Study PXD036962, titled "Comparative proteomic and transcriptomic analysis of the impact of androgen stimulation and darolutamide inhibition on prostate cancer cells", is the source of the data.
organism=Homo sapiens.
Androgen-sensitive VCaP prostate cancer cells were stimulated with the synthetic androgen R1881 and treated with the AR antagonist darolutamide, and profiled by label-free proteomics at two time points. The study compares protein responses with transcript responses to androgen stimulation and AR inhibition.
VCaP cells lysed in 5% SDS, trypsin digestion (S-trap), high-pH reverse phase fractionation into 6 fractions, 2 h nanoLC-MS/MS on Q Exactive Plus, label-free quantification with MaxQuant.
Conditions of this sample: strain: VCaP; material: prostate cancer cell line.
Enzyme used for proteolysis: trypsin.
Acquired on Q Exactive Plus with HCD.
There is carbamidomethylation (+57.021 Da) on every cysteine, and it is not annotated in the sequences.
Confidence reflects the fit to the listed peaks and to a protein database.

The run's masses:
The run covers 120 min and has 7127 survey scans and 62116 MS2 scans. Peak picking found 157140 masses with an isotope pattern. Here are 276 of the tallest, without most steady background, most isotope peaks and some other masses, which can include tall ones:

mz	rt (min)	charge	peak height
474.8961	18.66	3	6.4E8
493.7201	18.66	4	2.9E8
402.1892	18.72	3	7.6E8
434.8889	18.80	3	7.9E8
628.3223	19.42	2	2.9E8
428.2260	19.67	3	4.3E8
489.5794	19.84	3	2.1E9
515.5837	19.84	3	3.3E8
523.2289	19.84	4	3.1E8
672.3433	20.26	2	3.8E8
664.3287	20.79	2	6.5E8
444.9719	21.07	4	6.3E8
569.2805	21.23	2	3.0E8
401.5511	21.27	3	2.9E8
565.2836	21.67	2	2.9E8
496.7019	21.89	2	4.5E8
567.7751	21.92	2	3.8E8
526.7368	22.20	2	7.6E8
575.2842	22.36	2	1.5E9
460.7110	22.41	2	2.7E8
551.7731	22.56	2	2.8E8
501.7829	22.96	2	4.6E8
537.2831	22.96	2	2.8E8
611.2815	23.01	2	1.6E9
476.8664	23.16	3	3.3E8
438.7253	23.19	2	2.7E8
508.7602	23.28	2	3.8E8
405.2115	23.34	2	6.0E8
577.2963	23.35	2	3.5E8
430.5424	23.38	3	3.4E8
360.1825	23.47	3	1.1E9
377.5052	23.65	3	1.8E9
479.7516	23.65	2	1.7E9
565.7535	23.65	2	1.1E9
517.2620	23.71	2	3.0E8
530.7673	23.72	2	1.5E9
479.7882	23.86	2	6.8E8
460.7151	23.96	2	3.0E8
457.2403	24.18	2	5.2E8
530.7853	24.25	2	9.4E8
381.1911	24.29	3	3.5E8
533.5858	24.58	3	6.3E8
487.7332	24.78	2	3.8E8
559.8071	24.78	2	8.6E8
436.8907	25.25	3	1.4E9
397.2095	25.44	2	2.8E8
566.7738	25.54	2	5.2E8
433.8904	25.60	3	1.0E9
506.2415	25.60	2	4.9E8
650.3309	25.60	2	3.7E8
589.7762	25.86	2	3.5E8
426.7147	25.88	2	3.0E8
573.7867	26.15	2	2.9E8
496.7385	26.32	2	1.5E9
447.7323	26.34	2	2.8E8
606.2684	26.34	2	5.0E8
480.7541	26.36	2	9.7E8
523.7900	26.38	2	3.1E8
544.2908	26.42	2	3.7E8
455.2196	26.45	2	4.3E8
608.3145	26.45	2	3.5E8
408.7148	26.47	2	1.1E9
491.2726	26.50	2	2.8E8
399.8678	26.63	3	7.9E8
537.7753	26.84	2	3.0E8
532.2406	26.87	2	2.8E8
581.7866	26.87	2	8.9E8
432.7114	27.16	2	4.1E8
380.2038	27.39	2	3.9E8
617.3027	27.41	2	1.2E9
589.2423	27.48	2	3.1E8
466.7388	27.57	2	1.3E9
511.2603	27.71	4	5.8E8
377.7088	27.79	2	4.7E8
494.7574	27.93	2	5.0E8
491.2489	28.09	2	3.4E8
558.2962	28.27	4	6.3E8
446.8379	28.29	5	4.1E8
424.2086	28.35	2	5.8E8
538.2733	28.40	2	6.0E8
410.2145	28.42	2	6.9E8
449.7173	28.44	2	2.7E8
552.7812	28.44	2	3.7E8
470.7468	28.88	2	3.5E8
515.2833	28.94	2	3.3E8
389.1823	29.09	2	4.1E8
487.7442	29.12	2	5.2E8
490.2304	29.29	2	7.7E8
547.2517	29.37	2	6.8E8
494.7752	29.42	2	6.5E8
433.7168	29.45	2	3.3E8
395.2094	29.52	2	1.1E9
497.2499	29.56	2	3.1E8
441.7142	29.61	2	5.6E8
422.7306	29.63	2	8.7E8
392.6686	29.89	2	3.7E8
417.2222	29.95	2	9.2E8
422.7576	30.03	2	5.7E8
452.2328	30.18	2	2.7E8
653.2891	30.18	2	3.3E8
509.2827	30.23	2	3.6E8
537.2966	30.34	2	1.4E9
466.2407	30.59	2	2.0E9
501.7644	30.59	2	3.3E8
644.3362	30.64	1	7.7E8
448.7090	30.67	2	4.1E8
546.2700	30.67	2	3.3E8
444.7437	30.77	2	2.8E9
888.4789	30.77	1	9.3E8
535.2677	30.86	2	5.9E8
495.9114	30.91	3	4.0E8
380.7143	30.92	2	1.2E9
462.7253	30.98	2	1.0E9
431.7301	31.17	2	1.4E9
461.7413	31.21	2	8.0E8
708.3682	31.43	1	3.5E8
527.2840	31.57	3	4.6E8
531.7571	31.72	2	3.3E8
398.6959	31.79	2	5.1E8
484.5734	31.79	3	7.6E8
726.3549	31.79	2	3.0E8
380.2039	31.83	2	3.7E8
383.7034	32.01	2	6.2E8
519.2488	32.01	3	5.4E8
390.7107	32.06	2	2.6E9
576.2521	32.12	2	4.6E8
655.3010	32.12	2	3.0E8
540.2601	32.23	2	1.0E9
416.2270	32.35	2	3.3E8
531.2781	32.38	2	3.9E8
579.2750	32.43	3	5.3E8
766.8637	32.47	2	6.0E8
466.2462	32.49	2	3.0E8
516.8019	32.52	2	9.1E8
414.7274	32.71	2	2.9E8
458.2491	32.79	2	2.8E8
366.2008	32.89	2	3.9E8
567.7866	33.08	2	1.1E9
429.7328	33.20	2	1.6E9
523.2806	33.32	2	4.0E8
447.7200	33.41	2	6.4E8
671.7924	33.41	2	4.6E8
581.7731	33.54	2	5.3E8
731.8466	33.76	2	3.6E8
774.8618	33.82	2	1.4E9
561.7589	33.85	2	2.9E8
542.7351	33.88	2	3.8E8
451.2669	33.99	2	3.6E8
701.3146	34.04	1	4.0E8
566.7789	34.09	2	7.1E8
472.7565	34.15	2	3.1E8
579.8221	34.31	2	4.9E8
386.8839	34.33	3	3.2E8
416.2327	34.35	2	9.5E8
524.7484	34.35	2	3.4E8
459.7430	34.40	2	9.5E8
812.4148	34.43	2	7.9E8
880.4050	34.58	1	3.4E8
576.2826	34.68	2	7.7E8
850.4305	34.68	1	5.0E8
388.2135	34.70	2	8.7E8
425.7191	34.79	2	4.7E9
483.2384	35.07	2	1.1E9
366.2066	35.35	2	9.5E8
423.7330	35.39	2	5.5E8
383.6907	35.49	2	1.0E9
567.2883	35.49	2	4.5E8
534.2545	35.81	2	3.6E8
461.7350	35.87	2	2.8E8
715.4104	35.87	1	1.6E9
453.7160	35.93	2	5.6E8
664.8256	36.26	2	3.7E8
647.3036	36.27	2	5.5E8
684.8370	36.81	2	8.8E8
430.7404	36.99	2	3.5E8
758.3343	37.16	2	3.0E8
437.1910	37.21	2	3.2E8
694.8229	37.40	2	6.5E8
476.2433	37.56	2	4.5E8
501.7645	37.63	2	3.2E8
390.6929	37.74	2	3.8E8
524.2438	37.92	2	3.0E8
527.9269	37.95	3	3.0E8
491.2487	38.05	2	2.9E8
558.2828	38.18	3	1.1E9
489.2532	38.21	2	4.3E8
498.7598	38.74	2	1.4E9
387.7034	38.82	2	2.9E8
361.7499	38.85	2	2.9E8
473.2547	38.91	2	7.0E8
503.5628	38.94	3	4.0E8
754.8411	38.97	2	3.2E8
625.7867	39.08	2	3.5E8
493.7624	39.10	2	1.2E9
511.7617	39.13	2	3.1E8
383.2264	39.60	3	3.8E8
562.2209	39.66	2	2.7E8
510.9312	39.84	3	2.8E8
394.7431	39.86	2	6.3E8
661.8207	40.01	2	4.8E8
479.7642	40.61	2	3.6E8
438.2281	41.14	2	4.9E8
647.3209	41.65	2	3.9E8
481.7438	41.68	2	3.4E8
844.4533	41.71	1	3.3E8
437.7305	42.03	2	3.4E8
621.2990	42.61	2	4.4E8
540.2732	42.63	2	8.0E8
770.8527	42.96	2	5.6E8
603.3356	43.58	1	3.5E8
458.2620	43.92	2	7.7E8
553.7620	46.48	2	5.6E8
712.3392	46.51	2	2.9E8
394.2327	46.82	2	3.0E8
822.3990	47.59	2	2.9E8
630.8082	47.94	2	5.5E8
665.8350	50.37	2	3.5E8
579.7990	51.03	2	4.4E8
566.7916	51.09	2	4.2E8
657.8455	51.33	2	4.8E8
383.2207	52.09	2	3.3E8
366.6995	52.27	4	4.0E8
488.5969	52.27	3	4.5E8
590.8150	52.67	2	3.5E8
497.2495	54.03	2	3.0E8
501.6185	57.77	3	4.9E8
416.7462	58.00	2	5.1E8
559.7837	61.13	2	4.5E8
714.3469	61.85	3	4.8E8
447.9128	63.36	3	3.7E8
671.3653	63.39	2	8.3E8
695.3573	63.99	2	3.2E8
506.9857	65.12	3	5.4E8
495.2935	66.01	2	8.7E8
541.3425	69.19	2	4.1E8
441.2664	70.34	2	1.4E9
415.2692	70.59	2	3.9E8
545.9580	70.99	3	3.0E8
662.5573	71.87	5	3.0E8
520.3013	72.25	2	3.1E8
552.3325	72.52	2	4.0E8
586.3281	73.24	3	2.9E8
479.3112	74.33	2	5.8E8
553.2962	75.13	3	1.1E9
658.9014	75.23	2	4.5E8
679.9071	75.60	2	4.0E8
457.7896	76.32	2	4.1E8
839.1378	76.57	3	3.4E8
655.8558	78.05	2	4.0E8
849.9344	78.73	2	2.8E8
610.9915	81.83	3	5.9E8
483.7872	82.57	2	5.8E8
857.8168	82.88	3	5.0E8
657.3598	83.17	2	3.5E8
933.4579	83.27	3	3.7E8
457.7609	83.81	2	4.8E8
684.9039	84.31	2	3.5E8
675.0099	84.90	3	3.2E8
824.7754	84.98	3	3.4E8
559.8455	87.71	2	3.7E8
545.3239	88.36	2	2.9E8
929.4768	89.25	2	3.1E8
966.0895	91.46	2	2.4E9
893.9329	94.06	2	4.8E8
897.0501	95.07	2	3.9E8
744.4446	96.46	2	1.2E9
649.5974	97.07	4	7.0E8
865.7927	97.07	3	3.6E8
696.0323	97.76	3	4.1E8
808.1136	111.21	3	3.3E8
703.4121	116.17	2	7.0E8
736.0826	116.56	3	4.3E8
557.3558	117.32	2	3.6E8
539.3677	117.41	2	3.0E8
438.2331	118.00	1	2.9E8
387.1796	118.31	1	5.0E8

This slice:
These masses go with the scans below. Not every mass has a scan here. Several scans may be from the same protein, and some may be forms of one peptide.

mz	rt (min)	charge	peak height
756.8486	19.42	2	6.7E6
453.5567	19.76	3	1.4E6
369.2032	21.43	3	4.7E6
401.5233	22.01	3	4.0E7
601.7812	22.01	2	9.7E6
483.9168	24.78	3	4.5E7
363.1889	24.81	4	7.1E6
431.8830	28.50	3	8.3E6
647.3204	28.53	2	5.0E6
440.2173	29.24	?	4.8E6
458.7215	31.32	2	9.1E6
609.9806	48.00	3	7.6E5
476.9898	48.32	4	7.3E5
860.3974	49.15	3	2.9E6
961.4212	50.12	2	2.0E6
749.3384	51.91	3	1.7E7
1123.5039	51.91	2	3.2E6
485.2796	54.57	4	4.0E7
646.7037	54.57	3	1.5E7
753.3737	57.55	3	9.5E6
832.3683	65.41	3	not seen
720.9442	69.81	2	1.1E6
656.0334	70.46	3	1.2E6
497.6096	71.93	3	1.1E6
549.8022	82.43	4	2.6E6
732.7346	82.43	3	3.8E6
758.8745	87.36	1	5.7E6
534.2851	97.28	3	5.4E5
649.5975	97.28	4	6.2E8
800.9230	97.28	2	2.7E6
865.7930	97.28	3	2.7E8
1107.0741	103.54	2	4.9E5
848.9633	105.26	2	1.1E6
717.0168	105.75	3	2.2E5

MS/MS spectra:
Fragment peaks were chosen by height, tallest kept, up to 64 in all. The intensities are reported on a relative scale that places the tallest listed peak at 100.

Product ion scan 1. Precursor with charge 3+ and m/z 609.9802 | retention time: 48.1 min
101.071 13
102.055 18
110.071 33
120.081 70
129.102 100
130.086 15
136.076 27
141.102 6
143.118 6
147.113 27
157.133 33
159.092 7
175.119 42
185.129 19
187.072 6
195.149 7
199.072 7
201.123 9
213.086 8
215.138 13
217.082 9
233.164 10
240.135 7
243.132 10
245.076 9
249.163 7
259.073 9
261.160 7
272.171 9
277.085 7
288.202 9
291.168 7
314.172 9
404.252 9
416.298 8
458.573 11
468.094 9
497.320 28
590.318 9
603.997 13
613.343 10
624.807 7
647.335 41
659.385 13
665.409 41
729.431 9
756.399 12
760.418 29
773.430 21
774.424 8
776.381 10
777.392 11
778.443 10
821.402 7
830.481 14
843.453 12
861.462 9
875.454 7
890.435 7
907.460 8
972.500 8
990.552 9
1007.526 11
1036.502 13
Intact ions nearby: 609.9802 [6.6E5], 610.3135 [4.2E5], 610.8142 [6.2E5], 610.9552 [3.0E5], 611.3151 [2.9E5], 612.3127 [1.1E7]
Peak assignments:
  175.119 y(1)
  416.298 y(3)
  659.385 y(5)
  773.430 y(6)
  1007.526 y(8)
  821.402 b(7)
  756.399 y(6)-17
  890.435 b(8)-18
  102.055 immonium E
  120.081 immonium F
Shortlist:
- KFLESTDSFNNELKR [90%]
Probable second peptide in the scan: AIEM(ox)LGGELGSK (2+, m/z 610.81): y(1) 147.113, b(2) 185.129, y(3) 291.168, b(3) 314.172, y(4) 404.252, y(6) 590.318, y(7) 647.335, y(8) 760.418, y(9) 907.460, y(10) 1036.502

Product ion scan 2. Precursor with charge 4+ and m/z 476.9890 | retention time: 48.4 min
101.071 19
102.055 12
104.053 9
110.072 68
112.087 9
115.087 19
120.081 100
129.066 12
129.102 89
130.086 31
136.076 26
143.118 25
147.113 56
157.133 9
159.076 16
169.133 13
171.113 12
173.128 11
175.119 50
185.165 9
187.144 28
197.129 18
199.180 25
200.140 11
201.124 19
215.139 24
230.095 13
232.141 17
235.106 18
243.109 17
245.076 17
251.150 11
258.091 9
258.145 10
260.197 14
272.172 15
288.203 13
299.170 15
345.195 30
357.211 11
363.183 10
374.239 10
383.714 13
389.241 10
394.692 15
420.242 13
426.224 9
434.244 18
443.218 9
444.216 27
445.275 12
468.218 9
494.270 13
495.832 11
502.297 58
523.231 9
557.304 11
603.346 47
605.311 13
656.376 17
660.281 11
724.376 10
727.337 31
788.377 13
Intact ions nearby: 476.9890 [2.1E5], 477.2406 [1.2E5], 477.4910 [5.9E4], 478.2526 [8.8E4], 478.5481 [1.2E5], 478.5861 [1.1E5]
Peak assignments:
  147.113 y(1)
  260.197 y(2)
  374.239 y(3)
  445.275 y(4)
  502.297 y(5)
  603.346 y(6)
  357.211 b(3)
  494.270 b(4)
  788.377 b(6)
  394.692 b(6)(2+)
  443.218 b(7)(2+)
  523.231 b(8)(2+)
  129.102 y(1)-18
  130.086 y(1)-17
  724.376 b(6)-64
  243.109 int GAN
  258.145 int SGL
  299.170 int ANI
  104.053 immonium M
  110.072 immonium H
  120.081 immonium F
Shortlist:
- KDIHFM(ox)PCSGLTGANIK [50%]
- KDIHFM(ox)PCSGLTGANLK [50%]
These differ only by I and L, which have the same mass.

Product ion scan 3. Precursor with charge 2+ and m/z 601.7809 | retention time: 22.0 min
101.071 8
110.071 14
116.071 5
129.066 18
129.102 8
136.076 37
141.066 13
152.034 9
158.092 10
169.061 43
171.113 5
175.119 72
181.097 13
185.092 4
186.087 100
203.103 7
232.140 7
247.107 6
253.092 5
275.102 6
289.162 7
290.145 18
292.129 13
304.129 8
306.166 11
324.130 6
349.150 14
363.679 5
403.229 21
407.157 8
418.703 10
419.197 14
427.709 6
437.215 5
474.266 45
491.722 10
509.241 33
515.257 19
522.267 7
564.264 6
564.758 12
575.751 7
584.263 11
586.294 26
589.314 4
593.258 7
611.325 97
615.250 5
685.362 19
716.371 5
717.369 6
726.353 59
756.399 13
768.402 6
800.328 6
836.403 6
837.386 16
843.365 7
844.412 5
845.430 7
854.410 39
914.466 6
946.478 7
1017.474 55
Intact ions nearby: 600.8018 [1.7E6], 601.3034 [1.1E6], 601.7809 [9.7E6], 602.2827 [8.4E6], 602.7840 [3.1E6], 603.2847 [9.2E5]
Peak assignments:
  175.119 y(1)
  290.145 y(2)
  403.229 y(3)
  474.266 y(4)
  611.325 y(5)
  306.166 y(5)(2+)
  726.353 y(6)
  363.679 y(6)(2+)
  854.410 y(7)
  427.709 y(7)(2+)
  1017.474 y(8)
  509.241 y(8)(2+)
  186.087 b(2)
  349.150 b(3)
  800.328 b(7)
  836.403 y(7)-18
  837.386 y(7)-17
  418.703 y(7)-18(2+)
  419.197 y(7)-17(2+)
  564.264 y(9)-18(2+)
  564.758 y(9)-17(2+)
  169.061 b(2)-17
  158.092 a(2)
  253.092 int DH
  292.129 int QY
  324.130 int DHA
  407.157 int YQD
  437.215 int DHAI
  101.071 immonium Q
  110.071 immonium H
  136.076 immonium Y
Shortlist:
- GQYQDHAIDR [99%]

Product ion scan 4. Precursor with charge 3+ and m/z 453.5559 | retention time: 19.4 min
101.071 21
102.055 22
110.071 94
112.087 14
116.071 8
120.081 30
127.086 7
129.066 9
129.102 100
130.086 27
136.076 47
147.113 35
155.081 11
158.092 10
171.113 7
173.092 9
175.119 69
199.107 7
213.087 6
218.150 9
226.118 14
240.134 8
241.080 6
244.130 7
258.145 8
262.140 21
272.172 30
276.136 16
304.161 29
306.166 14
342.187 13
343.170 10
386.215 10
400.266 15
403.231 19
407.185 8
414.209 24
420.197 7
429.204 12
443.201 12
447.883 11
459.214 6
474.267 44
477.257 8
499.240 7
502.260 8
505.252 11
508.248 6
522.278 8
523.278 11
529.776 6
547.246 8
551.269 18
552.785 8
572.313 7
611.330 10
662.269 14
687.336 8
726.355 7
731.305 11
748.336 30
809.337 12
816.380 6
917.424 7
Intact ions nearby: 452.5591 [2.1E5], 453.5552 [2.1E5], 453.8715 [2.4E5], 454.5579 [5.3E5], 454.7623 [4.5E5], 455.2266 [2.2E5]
Against scan 3, this peptide measures about 156.10 Da heavier. Recurring here: that scan's y(1), y(3), y(4), y(5), y(5)(2+) and y(6). Moved by the same mass: scan 3's b(2) to 342.187 (b(3) here), b(3) to 505.252 (b(4) here).
Peak assignments:
  175.119 y(1)
  403.231 y(3)
  474.267 y(4)
  611.330 y(5)
  306.166 y(5)(2+)
  726.355 y(6)
  342.187 b(3)
  505.252 b(4)
  748.336 b(6)
  443.201 b(7)(2+)
  158.092 y(1)-17
  731.305 b(6)-17
  477.257 a(4)
  447.883 precursor-17(3+)
  101.071 immonium Q
  110.071 immonium H
  112.087 immonium R-17
  136.076 immonium Y
Shortlist:
- RGQYQDHAIDR [99%]

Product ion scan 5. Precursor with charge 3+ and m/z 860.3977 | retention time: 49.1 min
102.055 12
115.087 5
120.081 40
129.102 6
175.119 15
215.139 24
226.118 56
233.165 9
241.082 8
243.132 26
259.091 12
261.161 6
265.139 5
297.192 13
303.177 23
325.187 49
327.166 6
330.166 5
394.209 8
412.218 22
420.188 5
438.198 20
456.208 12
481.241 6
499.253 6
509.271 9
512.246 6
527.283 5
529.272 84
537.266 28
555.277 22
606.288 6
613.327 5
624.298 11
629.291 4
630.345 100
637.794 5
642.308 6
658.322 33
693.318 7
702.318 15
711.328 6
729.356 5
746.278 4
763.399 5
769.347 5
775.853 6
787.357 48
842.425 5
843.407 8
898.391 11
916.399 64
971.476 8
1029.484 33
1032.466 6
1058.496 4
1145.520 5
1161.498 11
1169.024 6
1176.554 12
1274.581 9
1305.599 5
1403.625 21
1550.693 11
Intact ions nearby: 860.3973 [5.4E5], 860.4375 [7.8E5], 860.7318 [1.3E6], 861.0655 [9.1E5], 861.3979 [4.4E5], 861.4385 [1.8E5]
Peak assignments:
  175.119 y(1)
  303.177 y(2)
  529.272 y(4)
  265.139 y(4)(2+)
  658.322 y(5)
  787.357 y(6)
  916.399 y(7)
  1029.484 y(8)
  1176.554 y(9)
  1305.599 y(10)
  1169.024 y(20)(2+)
  243.132 b(2)
  330.166 b(3)
  971.476 b(9)
  1274.581 b(12)
  637.794 b(12)(2+)
  1403.625 b(13)
  702.318 b(13)(2+)
  1550.693 b(14)
  775.853 b(14)(2+)
  512.246 y(4)-17
  769.347 y(6)-18
  898.391 y(7)-18
  693.318 b(13)-18(2+)
  215.139 a(2)
  233.165 int FL-28
  241.082 int EE-18
  259.091 int EE
  261.161 int FL
  102.055 immonium E
  120.081 immonium F
Shortlist:
- LESTARPSESSEEFLEEEPEQR [99%]

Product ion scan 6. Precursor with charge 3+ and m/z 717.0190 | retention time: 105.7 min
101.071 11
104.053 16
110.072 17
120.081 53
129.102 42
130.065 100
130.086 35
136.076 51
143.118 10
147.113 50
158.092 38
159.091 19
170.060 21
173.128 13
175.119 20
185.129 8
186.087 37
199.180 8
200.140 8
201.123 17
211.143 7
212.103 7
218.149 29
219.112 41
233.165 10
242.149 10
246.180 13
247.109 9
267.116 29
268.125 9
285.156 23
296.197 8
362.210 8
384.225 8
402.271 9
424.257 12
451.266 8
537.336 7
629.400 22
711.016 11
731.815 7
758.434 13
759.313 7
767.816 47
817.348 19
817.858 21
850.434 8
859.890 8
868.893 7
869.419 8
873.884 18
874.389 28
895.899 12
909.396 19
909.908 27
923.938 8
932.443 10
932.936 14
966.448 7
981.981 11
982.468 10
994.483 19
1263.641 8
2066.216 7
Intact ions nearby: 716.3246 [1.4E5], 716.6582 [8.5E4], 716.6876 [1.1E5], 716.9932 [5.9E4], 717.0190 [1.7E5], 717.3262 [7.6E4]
Peak assignments: no ion series assigned
Shortlist: not identified

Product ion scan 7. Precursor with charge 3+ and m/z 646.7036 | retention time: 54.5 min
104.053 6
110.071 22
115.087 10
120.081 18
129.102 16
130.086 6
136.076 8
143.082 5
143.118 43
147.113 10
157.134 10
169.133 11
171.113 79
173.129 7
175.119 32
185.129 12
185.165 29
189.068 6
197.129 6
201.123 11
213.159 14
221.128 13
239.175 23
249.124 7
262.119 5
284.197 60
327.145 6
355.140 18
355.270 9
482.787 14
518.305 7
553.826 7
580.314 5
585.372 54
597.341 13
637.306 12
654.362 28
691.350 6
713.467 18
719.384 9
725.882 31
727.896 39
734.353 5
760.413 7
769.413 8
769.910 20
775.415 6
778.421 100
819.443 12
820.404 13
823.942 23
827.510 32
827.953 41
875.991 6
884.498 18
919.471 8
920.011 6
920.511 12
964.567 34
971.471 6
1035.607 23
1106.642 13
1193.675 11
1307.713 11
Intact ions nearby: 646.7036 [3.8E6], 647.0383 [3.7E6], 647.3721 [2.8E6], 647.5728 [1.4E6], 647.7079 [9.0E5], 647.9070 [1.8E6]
Peak assignments:
  175.119 y(1)
  585.372 y(5)
  713.467 y(6)
  827.510 y(7)
  964.567 y(8)
  482.787 y(8)(2+)
  1035.607 y(9)
  518.305 y(9)(2+)
  1106.642 y(10)
  553.826 y(10)(2+)
  1193.675 y(11)
  597.341 y(11)(2+)
  1307.713 y(12)
  654.362 y(12)(2+)
  727.896 y(13)(2+)
  778.421 y(14)(2+)
  827.953 y(15)(2+)
  884.498 y(16)(2+)
  920.011 y(17)(2+)
  171.113 b(2)
  284.197 b(3)
  769.413 b(15)(2+)
  719.384 y(13)-17(2+)
  769.910 y(14)-17(2+)
  819.443 y(15)-17(2+)
  875.991 y(16)-17(2+)
  143.118 a(2)
  115.087 int AA-28
  143.082 int AA
  157.134 int AL-28
  173.129 int VT-28
  185.129 int AL
  185.165 int LV-28
  201.123 int VT
  213.159 int LV
  221.128 int TF-28
  249.124 int TF
  262.119 int FN
  110.071 immonium H
  120.081 immonium F
  920.511 y(17)(2+) M+1
Shortlist:
- VALVTFNSAAHNKPSLIR [99%]

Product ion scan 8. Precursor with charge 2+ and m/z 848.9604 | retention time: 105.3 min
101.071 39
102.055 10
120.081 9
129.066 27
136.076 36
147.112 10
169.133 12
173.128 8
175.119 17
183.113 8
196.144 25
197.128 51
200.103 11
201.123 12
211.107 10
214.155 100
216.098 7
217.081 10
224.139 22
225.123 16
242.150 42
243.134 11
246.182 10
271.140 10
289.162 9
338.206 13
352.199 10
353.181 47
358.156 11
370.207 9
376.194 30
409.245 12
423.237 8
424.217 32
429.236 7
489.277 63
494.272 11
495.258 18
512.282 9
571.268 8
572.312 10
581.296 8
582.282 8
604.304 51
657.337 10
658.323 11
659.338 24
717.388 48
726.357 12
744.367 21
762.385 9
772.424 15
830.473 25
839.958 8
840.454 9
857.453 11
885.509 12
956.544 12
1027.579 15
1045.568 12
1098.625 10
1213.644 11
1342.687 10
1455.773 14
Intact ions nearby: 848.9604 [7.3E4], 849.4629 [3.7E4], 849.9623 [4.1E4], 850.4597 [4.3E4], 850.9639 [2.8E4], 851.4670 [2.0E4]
Peak assignments:
  147.112 y(1)
  246.182 y(2)
  409.245 y(3)
  572.312 y(4)
  659.338 y(5)
  772.424 y(6)
  885.509 y(7)
  956.544 y(8)
  1027.579 y(9)
  1098.625 y(10)
  1213.644 y(11)
  1342.687 y(12)
  1455.773 y(13)
  242.150 b(2)
  224.139 b(2)-18
  225.123 b(2)-17
  338.206 b(3)-17
  581.296 b(5)-18
  582.282 b(5)-17
  101.071 a(1)
  214.155 a(2)
  839.958 precursor-18(2+)
  840.454 precursor-17(2+)
  102.055 immonium E
  136.076 immonium Y
Shortlist:
- QILEDAAALISYYVK [99%]

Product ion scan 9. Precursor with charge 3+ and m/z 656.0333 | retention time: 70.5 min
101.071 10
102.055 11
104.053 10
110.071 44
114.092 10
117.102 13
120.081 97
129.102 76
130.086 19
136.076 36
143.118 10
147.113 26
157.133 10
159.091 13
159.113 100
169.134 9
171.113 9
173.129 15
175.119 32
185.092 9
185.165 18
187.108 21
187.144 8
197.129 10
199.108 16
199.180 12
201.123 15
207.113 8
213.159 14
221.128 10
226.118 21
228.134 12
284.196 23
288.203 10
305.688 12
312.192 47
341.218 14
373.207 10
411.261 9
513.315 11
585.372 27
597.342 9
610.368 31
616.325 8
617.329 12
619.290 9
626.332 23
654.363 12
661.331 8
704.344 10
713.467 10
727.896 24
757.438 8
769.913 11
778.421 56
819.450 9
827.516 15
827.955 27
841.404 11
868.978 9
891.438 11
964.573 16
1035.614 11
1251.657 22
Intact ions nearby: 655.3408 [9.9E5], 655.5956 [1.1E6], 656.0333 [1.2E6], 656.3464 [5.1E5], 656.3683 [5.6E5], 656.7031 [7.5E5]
Against scan 7, this peptide measures about 27.99 Da heavier. Shared peaks include scan 7's y(7), y(8), y(9), y(11)(2+), y(12)(2+), y(13)(2+), y(14)(2+) and y(15)(2+). Moved by the same mass: scan 7's b(2) to 199.108, b(3) to 312.192.
Peak assignments:
  175.119 y(1)
  288.203 y(2)
  585.372 y(5)
  713.467 y(6)
  827.516 y(7)
  964.573 y(8)
  1035.614 y(9)
  597.342 y(11)(2+)
  654.363 y(12)(2+)
  727.896 y(13)(2+)
  778.421 y(14)(2+)
  827.955 y(15)(2+)
  199.108 b(2)
  312.192 b(3)
  411.261 b(4)
  769.913 y(14)-17(2+)
  171.113 a(2)
  284.196 a(3)
  173.129 int VT-28
  185.092 int PS
  185.165 int LV-28
  201.123 int VT
  213.159 int LV
  110.071 immonium H
  120.081 immonium F
Shortlist:
- (fo)-VALVTFNSAAHNKPSLIR [85%]
- another sequence or form [15%]

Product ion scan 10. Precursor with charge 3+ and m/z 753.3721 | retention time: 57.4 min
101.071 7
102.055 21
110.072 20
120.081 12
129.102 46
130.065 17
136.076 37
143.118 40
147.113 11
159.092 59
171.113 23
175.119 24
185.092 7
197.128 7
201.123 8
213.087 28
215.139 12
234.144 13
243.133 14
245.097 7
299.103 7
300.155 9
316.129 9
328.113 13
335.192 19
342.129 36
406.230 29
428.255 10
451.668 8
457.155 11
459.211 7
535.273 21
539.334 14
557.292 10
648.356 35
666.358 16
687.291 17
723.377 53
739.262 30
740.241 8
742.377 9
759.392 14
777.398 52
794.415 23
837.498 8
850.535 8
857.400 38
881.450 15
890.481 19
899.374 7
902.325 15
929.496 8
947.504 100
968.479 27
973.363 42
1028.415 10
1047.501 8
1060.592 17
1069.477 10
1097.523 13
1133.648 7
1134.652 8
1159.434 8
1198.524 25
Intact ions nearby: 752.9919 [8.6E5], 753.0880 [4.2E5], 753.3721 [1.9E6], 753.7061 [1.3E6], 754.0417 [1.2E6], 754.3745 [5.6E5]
Peak assignments:
  147.113 y(1)
  234.144 y(2)
  335.192 y(3)
  406.230 y(4)
  535.273 y(5)
  648.356 y(6)
  777.398 y(7)
  890.481 y(8)
  947.504 y(9)
  1060.592 y(10)
  171.113 b(2)
  428.255 b(4)
  557.292 b(5)
  742.377 b(7)
  857.400 b(8)
  1069.477 b(10)
  1198.524 b(11)
  129.102 y(1)-18
  759.392 y(7)-18
  929.496 y(9)-18
  1047.501 b(20)-18(2+)
  143.118 a(2)
  185.092 int DP-28
  213.087 int DP
  215.139 int EI-28
  243.133 int EI
  300.155 int EIG
  328.113 int DPD
  342.129 int PDE
  457.155 int DPDE
  101.071 immonium Q
  102.055 immonium E
Shortlist:
- AVKEEGQDPDEIGIELEATSK [99%]

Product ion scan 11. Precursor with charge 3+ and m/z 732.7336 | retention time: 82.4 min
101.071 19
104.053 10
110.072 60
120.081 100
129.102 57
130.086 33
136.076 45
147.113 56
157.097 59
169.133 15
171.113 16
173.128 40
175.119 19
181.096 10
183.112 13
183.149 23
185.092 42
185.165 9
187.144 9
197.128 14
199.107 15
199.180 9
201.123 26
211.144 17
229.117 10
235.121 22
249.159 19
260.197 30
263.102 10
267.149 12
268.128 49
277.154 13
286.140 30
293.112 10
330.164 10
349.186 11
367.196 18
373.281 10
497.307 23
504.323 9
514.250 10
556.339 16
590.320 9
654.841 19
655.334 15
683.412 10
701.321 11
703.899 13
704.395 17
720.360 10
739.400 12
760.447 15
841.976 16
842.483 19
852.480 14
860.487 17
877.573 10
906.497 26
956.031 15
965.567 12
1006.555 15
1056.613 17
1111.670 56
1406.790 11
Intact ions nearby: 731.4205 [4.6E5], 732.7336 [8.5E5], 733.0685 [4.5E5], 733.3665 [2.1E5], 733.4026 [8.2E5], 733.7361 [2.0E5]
Peak assignments:
  147.113 y(1)
  260.197 y(2)
  373.281 y(3)
  187.144 y(3)(2+)
  504.323 y(4)
  1111.670 y(9)
  556.339 y(9)(2+)
  1406.790 y(12)
  703.899 y(12)(2+)
  760.447 y(13)(2+)
  841.976 y(14)(2+)
  906.497 y(15)(2+)
  956.031 y(16)(2+)
  1006.555 y(17)(2+)
  185.092 b(2)
  286.140 b(3)
  514.250 b(5)
  129.102 y(1)-18
  130.086 y(1)-17
  268.128 b(3)-18
  367.196 b(4)-18
  157.097 a(2)
  171.113 int PT-28
  173.128 int TV-28
  181.096 int PT-18
  183.112 int TV-18
  199.107 int PT
  201.123 int TV
  229.117 int VE
  235.121 int HP
  249.159 int YI-28
  277.154 int YI
  293.112 int EY
  330.164 int TVE
  739.400 int PHILFM
  104.053 immonium M
  110.072 immonium H
  120.081 immonium F
  136.076 immonium Y
  704.395 y(12)(2+) M+1
  842.483 y(14)(2+) M+1
Shortlist:
- SPTVEYISAHPHILFMLLK [99%]

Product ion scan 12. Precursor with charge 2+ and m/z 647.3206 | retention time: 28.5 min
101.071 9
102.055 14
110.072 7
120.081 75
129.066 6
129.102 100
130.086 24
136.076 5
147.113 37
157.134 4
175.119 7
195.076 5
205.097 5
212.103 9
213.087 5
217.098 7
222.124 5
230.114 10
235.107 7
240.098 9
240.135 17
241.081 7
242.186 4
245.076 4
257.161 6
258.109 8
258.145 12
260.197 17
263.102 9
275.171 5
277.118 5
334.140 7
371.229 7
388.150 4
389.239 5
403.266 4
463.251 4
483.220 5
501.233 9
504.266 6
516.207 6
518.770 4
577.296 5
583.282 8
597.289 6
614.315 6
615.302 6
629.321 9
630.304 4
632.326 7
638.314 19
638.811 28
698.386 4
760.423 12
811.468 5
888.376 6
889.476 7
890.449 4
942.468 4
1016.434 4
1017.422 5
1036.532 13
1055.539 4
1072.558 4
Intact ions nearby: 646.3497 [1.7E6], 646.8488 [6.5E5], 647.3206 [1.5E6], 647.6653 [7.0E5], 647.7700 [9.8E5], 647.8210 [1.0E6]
Peak assignments:
  147.113 y(1)
  260.197 y(2)
  389.239 y(3)
  504.266 y(4)
  632.326 y(5)
  760.423 y(6)
  1036.532 y(8)
  518.770 y(8)(2+)
  258.109 b(2)
  129.102 y(1)-18
  130.086 y(1)-17
  242.186 y(2)-18
  371.229 y(3)-18
  614.315 y(5)-18
  615.302 y(5)-17
  240.098 b(2)-18
  241.081 b(2)-17
  388.150 b(3)-17
  516.207 b(4)-18
  888.376 b(7)-17
  1016.434 b(8)-18
  1017.422 b(8)-17
  101.071 a(1)
  230.114 a(2)
  638.314 precursor-18(2+)
  638.811 precursor-17(2+)
  240.135 int EK-18
  245.076 int DE
  257.161 int KQ
  258.145 int EK
  277.118 int EF
  501.233 int EKQD
  102.055 immonium E
  120.081 immonium F
Shortlist:
- QEFEKQDELK [99%]

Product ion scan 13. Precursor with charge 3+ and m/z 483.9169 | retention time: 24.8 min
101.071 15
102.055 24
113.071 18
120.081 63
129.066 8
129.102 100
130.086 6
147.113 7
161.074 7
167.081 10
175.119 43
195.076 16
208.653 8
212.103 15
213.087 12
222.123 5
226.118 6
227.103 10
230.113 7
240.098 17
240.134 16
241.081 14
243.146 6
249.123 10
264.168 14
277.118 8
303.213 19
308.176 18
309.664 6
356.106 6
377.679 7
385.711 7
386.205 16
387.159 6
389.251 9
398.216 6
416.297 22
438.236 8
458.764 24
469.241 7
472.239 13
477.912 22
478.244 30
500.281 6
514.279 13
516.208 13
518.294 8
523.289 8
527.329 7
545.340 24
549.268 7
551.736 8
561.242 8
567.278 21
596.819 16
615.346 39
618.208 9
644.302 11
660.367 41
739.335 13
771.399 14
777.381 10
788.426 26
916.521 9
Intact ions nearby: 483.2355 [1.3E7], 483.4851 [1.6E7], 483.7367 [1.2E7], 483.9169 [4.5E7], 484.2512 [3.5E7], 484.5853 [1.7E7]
Compared with scan 12, the neutral mass is about 156.10 Da heavier. Moved by the same mass: scan 12's y(1) to 303.213 (y(2) here), y(2) to 416.297 (y(3) here), y(3) to 545.340 (y(4) here), y(4) to 660.367 (y(5) here), y(5) to 788.426 (y(6) here).
Peak assignments:
  175.119 y(1)
  303.213 y(2)
  416.297 y(3)
  208.653 y(3)(2+)
  545.340 y(4)
  660.367 y(5)
  788.426 y(6)
  916.521 y(7)
  458.764 y(7)(2+)
  523.289 y(8)(2+)
  596.819 y(9)(2+)
  398.216 y(9)(3+)
  527.329 y(4)-18
  264.168 y(4)-18(2+)
  771.399 y(6)-17
  385.711 y(6)-18(2+)
  386.205 y(6)-17(2+)
  514.279 y(8)-18(2+)
  240.098 b(2)-18
  241.081 b(2)-17
  516.208 b(4)-18
  644.302 b(5)-18
  101.071 a(1)
  230.113 a(2)
  477.912 precursor-18(3+)
  478.244 precursor-17(3+)
  249.123 int EF-28
  277.118 int EF
  102.055 immonium E
  120.081 immonium F
Shortlist:
- QEFEKQDELKR [99%]

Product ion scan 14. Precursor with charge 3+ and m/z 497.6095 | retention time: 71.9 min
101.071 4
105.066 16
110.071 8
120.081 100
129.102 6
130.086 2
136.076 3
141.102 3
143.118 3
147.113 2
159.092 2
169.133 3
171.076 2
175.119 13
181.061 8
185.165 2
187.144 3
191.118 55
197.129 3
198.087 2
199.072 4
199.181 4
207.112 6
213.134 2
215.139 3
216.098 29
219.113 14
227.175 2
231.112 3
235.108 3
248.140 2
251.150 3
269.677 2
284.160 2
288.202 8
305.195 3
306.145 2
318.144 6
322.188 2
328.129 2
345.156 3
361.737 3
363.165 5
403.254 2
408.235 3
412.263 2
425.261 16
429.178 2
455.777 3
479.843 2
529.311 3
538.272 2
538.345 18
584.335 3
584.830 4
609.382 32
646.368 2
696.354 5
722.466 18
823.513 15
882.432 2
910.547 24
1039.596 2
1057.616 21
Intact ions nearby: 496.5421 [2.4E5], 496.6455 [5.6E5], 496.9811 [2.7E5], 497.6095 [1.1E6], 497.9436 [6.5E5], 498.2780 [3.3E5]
Peak assignments:
  175.119 y(1)
  288.202 y(2)
  425.261 y(3)
  213.134 y(3)(2+)
  538.345 y(4)
  269.677 y(4)(2+)
  609.382 y(5)
  305.195 y(5)(2+)
  722.466 y(6)
  361.737 y(6)(2+)
  823.513 y(7)
  412.263 y(7)(2+)
  910.547 y(8)
  455.777 y(8)(2+)
  1057.616 y(9)
  529.311 y(9)(2+)
  219.113 b(2)
  306.145 b(3)
  882.432 b(8)
  408.235 y(3)-17
  403.254 y(7)-18(2+)
  1039.596 y(9)-18
  584.335 y(10)-18(2+)
  584.830 y(10)-17(2+)
  191.118 a(2)
  187.144 int TL-28
  197.129 int TL-18
  198.087 int SQ-18
  207.112 int FS-28
  215.139 int TL
  216.098 int SQ
  235.108 int FS
  251.150 int LH
  322.188 int ALH
  345.156 int FSQ-18
  363.165 int FSQ
  101.071 immonium Q
  110.071 immonium H
  120.081 immonium F
Shortlist:
- AFSQFSTLALHLR [99%]

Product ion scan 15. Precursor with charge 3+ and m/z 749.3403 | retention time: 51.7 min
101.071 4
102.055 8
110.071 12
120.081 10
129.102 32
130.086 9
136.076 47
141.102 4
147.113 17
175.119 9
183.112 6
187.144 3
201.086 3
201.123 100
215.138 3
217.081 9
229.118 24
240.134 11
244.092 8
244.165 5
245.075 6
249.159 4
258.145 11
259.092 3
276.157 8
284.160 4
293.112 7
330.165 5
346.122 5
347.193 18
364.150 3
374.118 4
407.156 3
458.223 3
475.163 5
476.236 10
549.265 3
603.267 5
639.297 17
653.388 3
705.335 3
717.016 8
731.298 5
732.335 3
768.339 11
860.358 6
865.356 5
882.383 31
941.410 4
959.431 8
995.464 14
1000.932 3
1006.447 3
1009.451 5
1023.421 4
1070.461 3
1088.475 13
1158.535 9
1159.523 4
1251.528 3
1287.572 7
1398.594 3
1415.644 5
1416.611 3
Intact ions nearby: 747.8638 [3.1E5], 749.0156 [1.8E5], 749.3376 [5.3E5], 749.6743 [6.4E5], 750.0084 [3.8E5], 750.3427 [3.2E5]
Peak assignments:
  147.113 y(1)
  276.157 y(2)
  347.193 y(3)
  476.236 y(4)
  639.297 y(5)
  768.339 y(6)
  882.383 y(7)
  995.464 y(8)
  1158.535 y(9)
  1287.572 y(10)
  1415.644 y(11)
  1009.451 y(16)(2+)
  229.118 b(2)
  330.165 b(3)
  959.431 b(8)
  1088.475 b(9)
  1251.528 b(10)
  129.102 y(1)-18
  130.086 y(1)-17
  258.145 y(2)-18
  458.223 y(4)-18
  865.356 y(7)-17
  1398.594 y(11)-17
  1000.932 y(16)-17(2+)
  1070.461 b(9)-18
  201.123 a(2)
  187.144 int LT-28
  201.086 int EA
  215.138 int LT
  217.081 int TD
  244.092 int NE
  245.075 int DE
  259.092 int EE
  293.112 int EY
  346.122 int TDE
  364.150 int YEA
  374.118 int DEE
  407.156 int NEY
  475.163 int TDEE
  549.265 int KQEY
  101.071 immonium Q
  102.055 immonium E
  136.076 immonium Y
Shortlist:
- DLTDEEKQEYLNEYEAEK [99%]

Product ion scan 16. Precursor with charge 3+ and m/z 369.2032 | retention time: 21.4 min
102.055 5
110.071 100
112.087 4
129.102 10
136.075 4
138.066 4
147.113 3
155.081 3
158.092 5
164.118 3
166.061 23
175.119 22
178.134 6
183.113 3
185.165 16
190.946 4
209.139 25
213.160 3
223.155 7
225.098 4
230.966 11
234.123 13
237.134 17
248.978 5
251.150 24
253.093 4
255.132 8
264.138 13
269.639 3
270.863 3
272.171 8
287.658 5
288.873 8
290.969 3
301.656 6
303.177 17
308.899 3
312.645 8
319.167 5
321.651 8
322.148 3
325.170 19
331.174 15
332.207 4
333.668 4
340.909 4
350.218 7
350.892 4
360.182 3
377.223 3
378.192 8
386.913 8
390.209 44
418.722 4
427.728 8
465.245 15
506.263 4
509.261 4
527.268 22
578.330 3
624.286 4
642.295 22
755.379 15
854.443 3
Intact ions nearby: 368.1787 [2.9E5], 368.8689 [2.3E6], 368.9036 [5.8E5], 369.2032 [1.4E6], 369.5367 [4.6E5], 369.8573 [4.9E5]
Peak assignments: no ion series assigned
Shortlist: unidentified
Seems to contain ions of: IHVIDHSGAR (3+, m/z 368.87): y(1) 175.119, b(2) 251.150, y(3) 303.177, b(3) 350.218, y(4) 390.209, y(5) 527.268, b(5) 578.330, y(6) 642.295, y(7) 755.379, y(8) 854.443

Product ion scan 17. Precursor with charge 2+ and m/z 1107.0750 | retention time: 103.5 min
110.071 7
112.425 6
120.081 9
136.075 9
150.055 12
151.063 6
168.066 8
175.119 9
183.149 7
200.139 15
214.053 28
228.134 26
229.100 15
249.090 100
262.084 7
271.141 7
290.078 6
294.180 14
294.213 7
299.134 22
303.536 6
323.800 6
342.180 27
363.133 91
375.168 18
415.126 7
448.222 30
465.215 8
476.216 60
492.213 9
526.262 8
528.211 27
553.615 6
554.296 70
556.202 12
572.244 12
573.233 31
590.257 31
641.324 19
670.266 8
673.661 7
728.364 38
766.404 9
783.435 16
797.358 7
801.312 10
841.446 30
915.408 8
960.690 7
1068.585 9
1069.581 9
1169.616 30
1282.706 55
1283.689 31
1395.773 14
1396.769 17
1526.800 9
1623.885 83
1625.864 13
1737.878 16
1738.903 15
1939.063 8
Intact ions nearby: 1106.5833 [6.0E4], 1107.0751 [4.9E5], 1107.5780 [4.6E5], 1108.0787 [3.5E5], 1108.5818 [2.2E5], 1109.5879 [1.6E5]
Peak assignments:
  294.180 y(2)
  554.296 y(4)
  641.324 y(5)
  728.364 y(6)
  841.446 y(7)
  1068.585 y(9)
  1169.616 y(10)
  1282.706 y(11)
  1395.773 y(12)
  1526.800 y(13)
  1623.885 y(14)
  249.090 b(2)
  363.133 b(3)
  476.216 b(4)
  590.257 b(5)
  299.134 b(3)-64
  526.262 b(5)-64
  572.244 b(5)-18
  573.233 b(5)-17
  801.312 b(7)-17
  1738.903 b(16)-18
  448.222 a(4)
  200.139 int NL-28
  228.134 int NL
  229.100 int PM
  262.084 int M(ox)N
  375.168 int M(ox)NL
  120.081 immonium F
  136.075 immonium Y
  1069.581 y(9) M+1
  1396.769 y(12) M+1
Shortlist:
- TM(ox)NLNPMILTNILSSPYFK [99%]

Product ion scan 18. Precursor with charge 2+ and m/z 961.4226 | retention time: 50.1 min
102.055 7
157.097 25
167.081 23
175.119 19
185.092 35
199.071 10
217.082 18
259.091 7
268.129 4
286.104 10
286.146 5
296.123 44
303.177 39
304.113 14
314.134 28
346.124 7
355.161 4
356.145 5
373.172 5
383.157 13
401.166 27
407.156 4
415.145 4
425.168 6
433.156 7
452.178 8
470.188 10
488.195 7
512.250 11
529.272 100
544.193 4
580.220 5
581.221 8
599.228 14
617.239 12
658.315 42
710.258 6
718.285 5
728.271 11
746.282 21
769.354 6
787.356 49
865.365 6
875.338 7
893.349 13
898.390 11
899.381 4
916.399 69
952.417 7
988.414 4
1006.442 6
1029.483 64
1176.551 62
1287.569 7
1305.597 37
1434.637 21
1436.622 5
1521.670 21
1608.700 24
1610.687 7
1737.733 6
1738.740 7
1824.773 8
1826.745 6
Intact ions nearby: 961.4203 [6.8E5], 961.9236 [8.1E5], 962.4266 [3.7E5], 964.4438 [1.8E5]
Compared with scan 5, this peptide measures about 657.34 Da lighter. The peaks in common include that scan's y(2), y(4), y(5), y(6), y(7), y(8), y(9) and y(10). Shifted by that mass: scan 5's b(9) to 314.134 (b(3) here), b(12) to 617.239 (b(6) here), b(13) to 746.282 (b(7) here), b(14) to 893.349 (b(8) here).
Peak assignments:
  175.119 y(1)
  303.177 y(2)
  529.272 y(4)
  658.315 y(5)
  787.356 y(6)
  916.399 y(7)
  1029.483 y(8)
  1176.551 y(9)
  1305.597 y(10)
  1434.637 y(11)
  1521.670 y(12)
  1608.700 y(13)
  1737.733 y(14)
  1824.773 y(15)
  185.092 b(2)
  314.134 b(3)
  401.166 b(4)
  488.195 b(5)
  617.239 b(6)
  746.282 b(7)
  893.349 b(8)
  1006.442 b(9)
  512.250 y(4)-17
  769.354 y(6)-18
  898.390 y(7)-18
  899.381 y(7)-17
  167.081 b(2)-18
  296.123 b(3)-18
  383.157 b(4)-18
  470.188 b(5)-18
  599.228 b(6)-18
  728.271 b(7)-18
  875.338 b(8)-18
  157.097 a(2)
  373.172 a(4)
  718.285 a(7)
  952.417 precursor-18(2+)
  199.071 int SE-18
  217.082 int SE
  259.091 int EE
  286.104 int SES-18
  304.113 int SES
  346.124 int SEE
  355.161 int PEQ
  356.145 int EEP
  433.156 int ESSE
  102.055 immonium E
  1738.740 y(14) M+1
Shortlist:
- PSESSEEFLEEEPEQR [99%]

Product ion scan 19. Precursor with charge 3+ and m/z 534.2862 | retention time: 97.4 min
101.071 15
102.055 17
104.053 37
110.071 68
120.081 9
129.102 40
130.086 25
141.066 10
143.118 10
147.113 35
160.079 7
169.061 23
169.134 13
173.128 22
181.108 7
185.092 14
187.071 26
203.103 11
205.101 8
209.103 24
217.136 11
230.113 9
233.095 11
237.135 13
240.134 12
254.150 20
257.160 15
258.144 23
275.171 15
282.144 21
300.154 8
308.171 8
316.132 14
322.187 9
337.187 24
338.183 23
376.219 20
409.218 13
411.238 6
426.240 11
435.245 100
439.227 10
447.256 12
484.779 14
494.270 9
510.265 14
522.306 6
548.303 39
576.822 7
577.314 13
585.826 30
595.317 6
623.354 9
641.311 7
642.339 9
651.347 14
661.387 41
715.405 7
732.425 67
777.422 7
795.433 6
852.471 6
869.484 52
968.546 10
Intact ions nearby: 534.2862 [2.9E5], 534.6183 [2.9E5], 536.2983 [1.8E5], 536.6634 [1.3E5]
Peak assignments:
  147.113 y(1)
  275.171 y(2)
  376.219 y(3)
  447.256 y(4)
  548.303 y(5)
  661.387 y(6)
  732.425 y(7)
  869.484 y(8)
  435.245 y(8)(2+)
  968.546 y(9)
  484.779 y(9)(2+)
  585.826 y(11)(2+)
  651.347 y(12)(2+)
  187.071 b(2)
  300.154 b(3)
  129.102 y(1)-18
  130.086 y(1)-17
  257.160 y(2)-18
  258.144 y(2)-17
  426.240 y(8)-18(2+)
  576.822 y(11)-18(2+)
  577.314 y(11)-17(2+)
  642.339 y(12)-18(2+)
  169.061 b(2)-18
  282.144 b(3)-18
  102.055 a(1)
  181.108 int HA-28
  185.092 int TT-18
  203.103 int TT
  205.101 int MT-28
  209.103 int HA
  230.113 int TQ
  233.095 int MT
  237.135 int VH
  308.171 int VHA
  322.187 int HAI
  338.183 int TVH
  409.218 int TVHA
  439.227 int TTVH
  101.071 immonium Q
  104.053 immonium M
  110.071 immonium H
Shortlist:
- EGLMTTVHAITATQK [99%]

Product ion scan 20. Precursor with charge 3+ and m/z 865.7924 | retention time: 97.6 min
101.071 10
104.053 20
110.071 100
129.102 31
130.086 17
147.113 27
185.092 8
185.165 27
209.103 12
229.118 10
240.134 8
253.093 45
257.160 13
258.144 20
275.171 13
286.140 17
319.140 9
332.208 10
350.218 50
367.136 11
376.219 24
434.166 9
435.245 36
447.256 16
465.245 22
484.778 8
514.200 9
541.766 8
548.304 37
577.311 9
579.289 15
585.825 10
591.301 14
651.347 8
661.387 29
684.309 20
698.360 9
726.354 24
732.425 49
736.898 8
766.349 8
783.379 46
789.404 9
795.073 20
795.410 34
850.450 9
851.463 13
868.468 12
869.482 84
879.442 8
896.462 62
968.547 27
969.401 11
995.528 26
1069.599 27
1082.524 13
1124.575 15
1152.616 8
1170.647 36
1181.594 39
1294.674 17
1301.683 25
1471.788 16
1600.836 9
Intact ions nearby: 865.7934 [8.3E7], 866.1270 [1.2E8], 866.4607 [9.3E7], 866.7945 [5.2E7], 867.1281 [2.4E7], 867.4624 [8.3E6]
Relative to scan 19, this peptide measures about 994.52 Da heavier. The two peak together, so the shorter may have broken off the longer in the ion source. Shared peaks include scan 19's y(6), y(7), y(8), y(8)(2+), y(9), y(9)(2+), y(11)(2+) and y(12)(2+). Moved by the same mass: that scan's b(2) to 1181.594 (b(11) here), b(3) to 1294.674 (b(12) here).
Peak assignments:
  147.113 y(1)
  275.171 y(2)
  376.219 y(3)
  447.256 y(4)
  548.304 y(5)
  661.387 y(6)
  732.425 y(7)
  869.482 y(8)
  435.245 y(8)(2+)
  968.547 y(9)
  484.778 y(9)(2+)
  1069.599 y(10)
  1170.647 y(11)
  585.825 y(11)(2+)
  1301.683 y(12)
  651.347 y(12)(2+)
  1471.788 y(14)
  1600.836 y(15)
  850.450 y(16)(2+)
  795.073 y(22)(3+)
  350.218 b(3)
  465.245 b(4)
  579.289 b(5)
  726.354 b(6)
  783.379 b(7)
  896.462 b(8)
  995.528 b(9)
  1124.575 b(10)
  1181.594 b(11)
  591.301 b(11)(2+)
  1294.674 b(12)
  129.102 y(1)-18
  130.086 y(1)-17
  257.160 y(2)-18
  258.144 y(2)-17
  577.311 y(11)-17(2+)
  332.208 b(3)-18
  766.349 b(7)-17
  879.442 b(8)-17
  185.165 a(2)
  698.360 a(6)
  868.468 a(8)
  209.103 int HA
  229.118 int VE
  253.093 int HD
  286.140 int VEG
  319.140 int NFG
  367.136 int HDN
  434.166 int DNFG
  514.200 int HDNF
  101.071 immonium Q
  104.053 immonium M
  110.071 immonium H
  795.410 y(22)(3+) M+1
Shortlist:
- VIHDNFGIVEGLMTTVHAITATQK [99%]

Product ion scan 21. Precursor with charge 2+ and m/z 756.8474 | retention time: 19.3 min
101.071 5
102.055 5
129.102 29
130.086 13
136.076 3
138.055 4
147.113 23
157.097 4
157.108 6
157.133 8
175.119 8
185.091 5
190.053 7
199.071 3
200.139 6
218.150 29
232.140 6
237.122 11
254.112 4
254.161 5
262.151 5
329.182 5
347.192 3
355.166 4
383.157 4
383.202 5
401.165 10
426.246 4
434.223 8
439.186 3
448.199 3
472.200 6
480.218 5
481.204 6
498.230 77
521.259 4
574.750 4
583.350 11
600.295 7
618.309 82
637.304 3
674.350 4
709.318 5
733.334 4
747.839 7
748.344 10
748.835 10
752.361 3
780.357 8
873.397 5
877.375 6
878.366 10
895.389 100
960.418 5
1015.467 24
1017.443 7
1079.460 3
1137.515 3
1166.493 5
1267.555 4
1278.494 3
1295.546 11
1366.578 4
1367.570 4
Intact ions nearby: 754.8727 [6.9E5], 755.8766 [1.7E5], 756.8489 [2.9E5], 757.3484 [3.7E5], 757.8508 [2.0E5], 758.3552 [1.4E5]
Peak assignments:
  147.113 y(1)
  218.150 y(2)
  347.192 y(3)
  434.223 y(4)
  521.259 y(5)
  618.309 y(6)
  733.334 y(7)
  1015.467 y(10)
  254.161 b(2)
  383.202 b(3)
  498.230 b(4)
  709.318 b(6)
  780.357 b(7)
  895.389 b(8)
  448.199 b(8)(2+)
  1166.493 b(11)
  1295.546 b(12)
  1366.578 b(13)
  129.102 y(1)-18
  130.086 y(1)-17
  200.139 y(2)-18
  329.182 y(3)-18
  600.295 y(6)-18
  480.218 b(4)-18
  481.204 b(4)-17
  877.375 b(8)-18
  878.366 b(8)-17
  574.750 b(11)-18(2+)
  1267.555 a(12)
  747.839 precursor-18(2+)
  157.097 int PS-28
  185.091 int PS
  401.165 int PSSE
  472.200 int PSSEA
  102.055 immonium E
  748.344 precursor-18(2+) M+1
  1367.570 b(13) M+1
Shortlist:
- RPEDPNADPSSEAK [99%]

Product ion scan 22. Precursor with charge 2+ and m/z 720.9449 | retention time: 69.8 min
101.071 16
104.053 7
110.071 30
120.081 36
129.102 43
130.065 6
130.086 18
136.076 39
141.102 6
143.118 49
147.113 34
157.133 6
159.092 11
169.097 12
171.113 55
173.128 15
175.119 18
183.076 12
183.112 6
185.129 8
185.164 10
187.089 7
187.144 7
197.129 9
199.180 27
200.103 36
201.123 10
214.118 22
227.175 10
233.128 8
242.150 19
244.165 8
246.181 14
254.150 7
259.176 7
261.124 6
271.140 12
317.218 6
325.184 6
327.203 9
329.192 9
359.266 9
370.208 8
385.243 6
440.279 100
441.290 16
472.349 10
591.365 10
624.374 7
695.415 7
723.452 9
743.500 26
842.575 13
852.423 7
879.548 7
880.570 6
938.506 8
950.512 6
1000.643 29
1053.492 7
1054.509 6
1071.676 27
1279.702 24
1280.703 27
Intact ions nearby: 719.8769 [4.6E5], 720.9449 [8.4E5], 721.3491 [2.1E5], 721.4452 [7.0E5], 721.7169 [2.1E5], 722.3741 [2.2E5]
Peak assignments:
  147.113 y(1)
  246.181 y(2)
  359.266 y(3)
  472.349 y(4)
  743.500 y(7)
  842.575 y(8)
  1000.643 y(10)
  1071.676 y(11)
  171.113 b(2)
  242.150 b(3)
  370.208 b(4)
  129.102 y(1)-18
  130.086 y(1)-17
  591.365 y(12)-18(2+)
  143.118 a(2)
  271.140 int AQA
  385.243 int GTLL
  101.071 immonium Q
Shortlist:
- AVAQAGTVGTLLIVK [99%]

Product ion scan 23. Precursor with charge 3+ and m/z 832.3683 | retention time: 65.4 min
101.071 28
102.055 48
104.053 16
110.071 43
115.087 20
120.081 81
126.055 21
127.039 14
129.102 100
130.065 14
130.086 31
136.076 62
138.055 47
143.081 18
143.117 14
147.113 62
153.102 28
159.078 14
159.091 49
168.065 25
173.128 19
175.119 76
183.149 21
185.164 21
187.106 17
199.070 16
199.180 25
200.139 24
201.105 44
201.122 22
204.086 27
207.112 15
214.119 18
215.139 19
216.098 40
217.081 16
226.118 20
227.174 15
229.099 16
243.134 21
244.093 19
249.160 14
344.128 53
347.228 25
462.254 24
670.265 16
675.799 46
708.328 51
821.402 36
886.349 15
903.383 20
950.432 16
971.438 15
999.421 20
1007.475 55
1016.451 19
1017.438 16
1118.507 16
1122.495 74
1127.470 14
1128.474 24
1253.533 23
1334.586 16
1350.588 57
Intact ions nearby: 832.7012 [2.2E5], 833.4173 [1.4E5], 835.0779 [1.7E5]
Peak assignments:
  147.113 y(1)
  347.228 y(3)
  462.254 y(4)
  708.328 y(6)
  821.402 y(7)
  1007.475 y(9)
  1122.495 y(10)
  1253.533 y(11)
  1350.588 y(12)
  675.799 y(12)(2+)
  244.093 b(2)
  1016.451 b(9)
  129.102 y(1)-18
  130.086 y(1)-17
  670.265 b(6)-17
  886.349 b(8)-17
  999.421 b(9)-17
  1127.470 b(10)-18
  1128.474 b(10)-17
  101.071 a(1)
  216.098 a(2)
  344.128 int PMN(deam)
  102.055 immonium E
  104.053 immonium M
Shortlist:
- QDGEKESELEPMN(deam)GEIMDDSLK [99%]

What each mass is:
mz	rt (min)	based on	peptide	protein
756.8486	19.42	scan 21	RPEDPNADPSSEAK	MLPH
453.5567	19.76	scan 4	RGQYQDHAIDR	SAFB2
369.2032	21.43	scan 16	no label	-
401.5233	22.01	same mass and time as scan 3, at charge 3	GQYQDHAIDR	SAFB2
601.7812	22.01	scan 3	GQYQDHAIDR	SAFB2
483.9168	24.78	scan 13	QEFEKQDELKR	CAND1 (or a close relative)
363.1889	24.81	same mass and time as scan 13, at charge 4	QEFEKQDELKR	CAND1 (or a close relative)
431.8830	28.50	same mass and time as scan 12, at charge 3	QEFEKQDELK	CAND1 (or a close relative)
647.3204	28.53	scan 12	QEFEKQDELK	CAND1 (or a close relative)
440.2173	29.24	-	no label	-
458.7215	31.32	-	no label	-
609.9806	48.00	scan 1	KFLESTDSFNNELKR	SMARCE1
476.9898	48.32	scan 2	KDIHFM(ox)PCSGLTGANIK (I or L uncertain)	GSPT1 (or a close relative)
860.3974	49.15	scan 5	LESTARPSESSEEFLEEEPEQR	FAM169A
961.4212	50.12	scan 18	PSESSEEFLEEEPEQR	FAM169A
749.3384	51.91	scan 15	DLTDEEKQEYLNEYEAEK	SMARCE1
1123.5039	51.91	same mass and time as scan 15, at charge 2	DLTDEEKQEYLNEYEAEK	SMARCE1
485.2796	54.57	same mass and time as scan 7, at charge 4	VALVTFNSAAHNKPSLIR	CAND1
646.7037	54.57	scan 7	VALVTFNSAAHNKPSLIR	CAND1
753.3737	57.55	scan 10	AVKEEGQDPDEIGIELEATSK	SAFB2
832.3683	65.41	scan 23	QDGEKESELEPMN(deam)GEIMDDSLK	FAM169A
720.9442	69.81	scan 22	AVAQAGTVGTLLIVK	TKFC
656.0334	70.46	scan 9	(fo)-VALVTFNSAAHNKPSLIR	CAND1
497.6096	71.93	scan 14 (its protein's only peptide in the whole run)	AFSQFSTLALHLR	ZNF146 (rests on one peptide)
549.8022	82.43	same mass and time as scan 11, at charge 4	SPTVEYISAHPHILFMLLK	CAB39L
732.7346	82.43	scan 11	SPTVEYISAHPHILFMLLK	CAB39L
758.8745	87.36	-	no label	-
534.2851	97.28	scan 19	EGLMTTVHAITATQK	GAPDH
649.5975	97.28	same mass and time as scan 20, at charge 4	VIHDNFGIVEGLMTTVHAITATQK	GAPDH
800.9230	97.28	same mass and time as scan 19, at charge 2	EGLMTTVHAITATQK	GAPDH
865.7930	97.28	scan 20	VIHDNFGIVEGLMTTVHAITATQK	GAPDH
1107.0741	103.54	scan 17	TM(ox)NLNPMILTNILSSPYFK	PRPF38B
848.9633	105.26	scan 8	QILEDAAALISYYVK	SIN3B
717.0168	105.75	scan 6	no label	-

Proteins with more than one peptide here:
- Scans 1 and 15: 2 peptides of SWI/SNF-related matrix-associated actin-dependent regulator of chromatin subfamily E member 1 (SMARCE1, Q969G3). These scans cover residues 106-123 and 258-272 of its 411 residues.
- Scans 3, 4 and 10: 3 peptides of Scaffold attachment factor B2 (SAFB2, Q14151). These scans cover residues 63-83 and 773-783 of its 953 residues.
- Scans 5, 18 and 23: 3 peptides of Soluble lamin-associated protein of 75 kDa (FAM169A, Q9Y6X4). These scans cover residues 369-390 and 416-437 of its 670 residues.
- Scans 7, 9, 12 and 13: 3 peptides of Cullin-associated NEDD8-dissociated protein 1 (CAND1, Q86VP6). These scans cover residues 1025-1042 and 1164-1174 of its 1230 residues. 2 of the peptides could also come from a close relative.
- Scans 19 and 20: 2 peptides of Glyceraldehyde-3-phosphate dehydrogenase (GAPDH, P04406). These scans cover residues 163-186 of its 335 residues.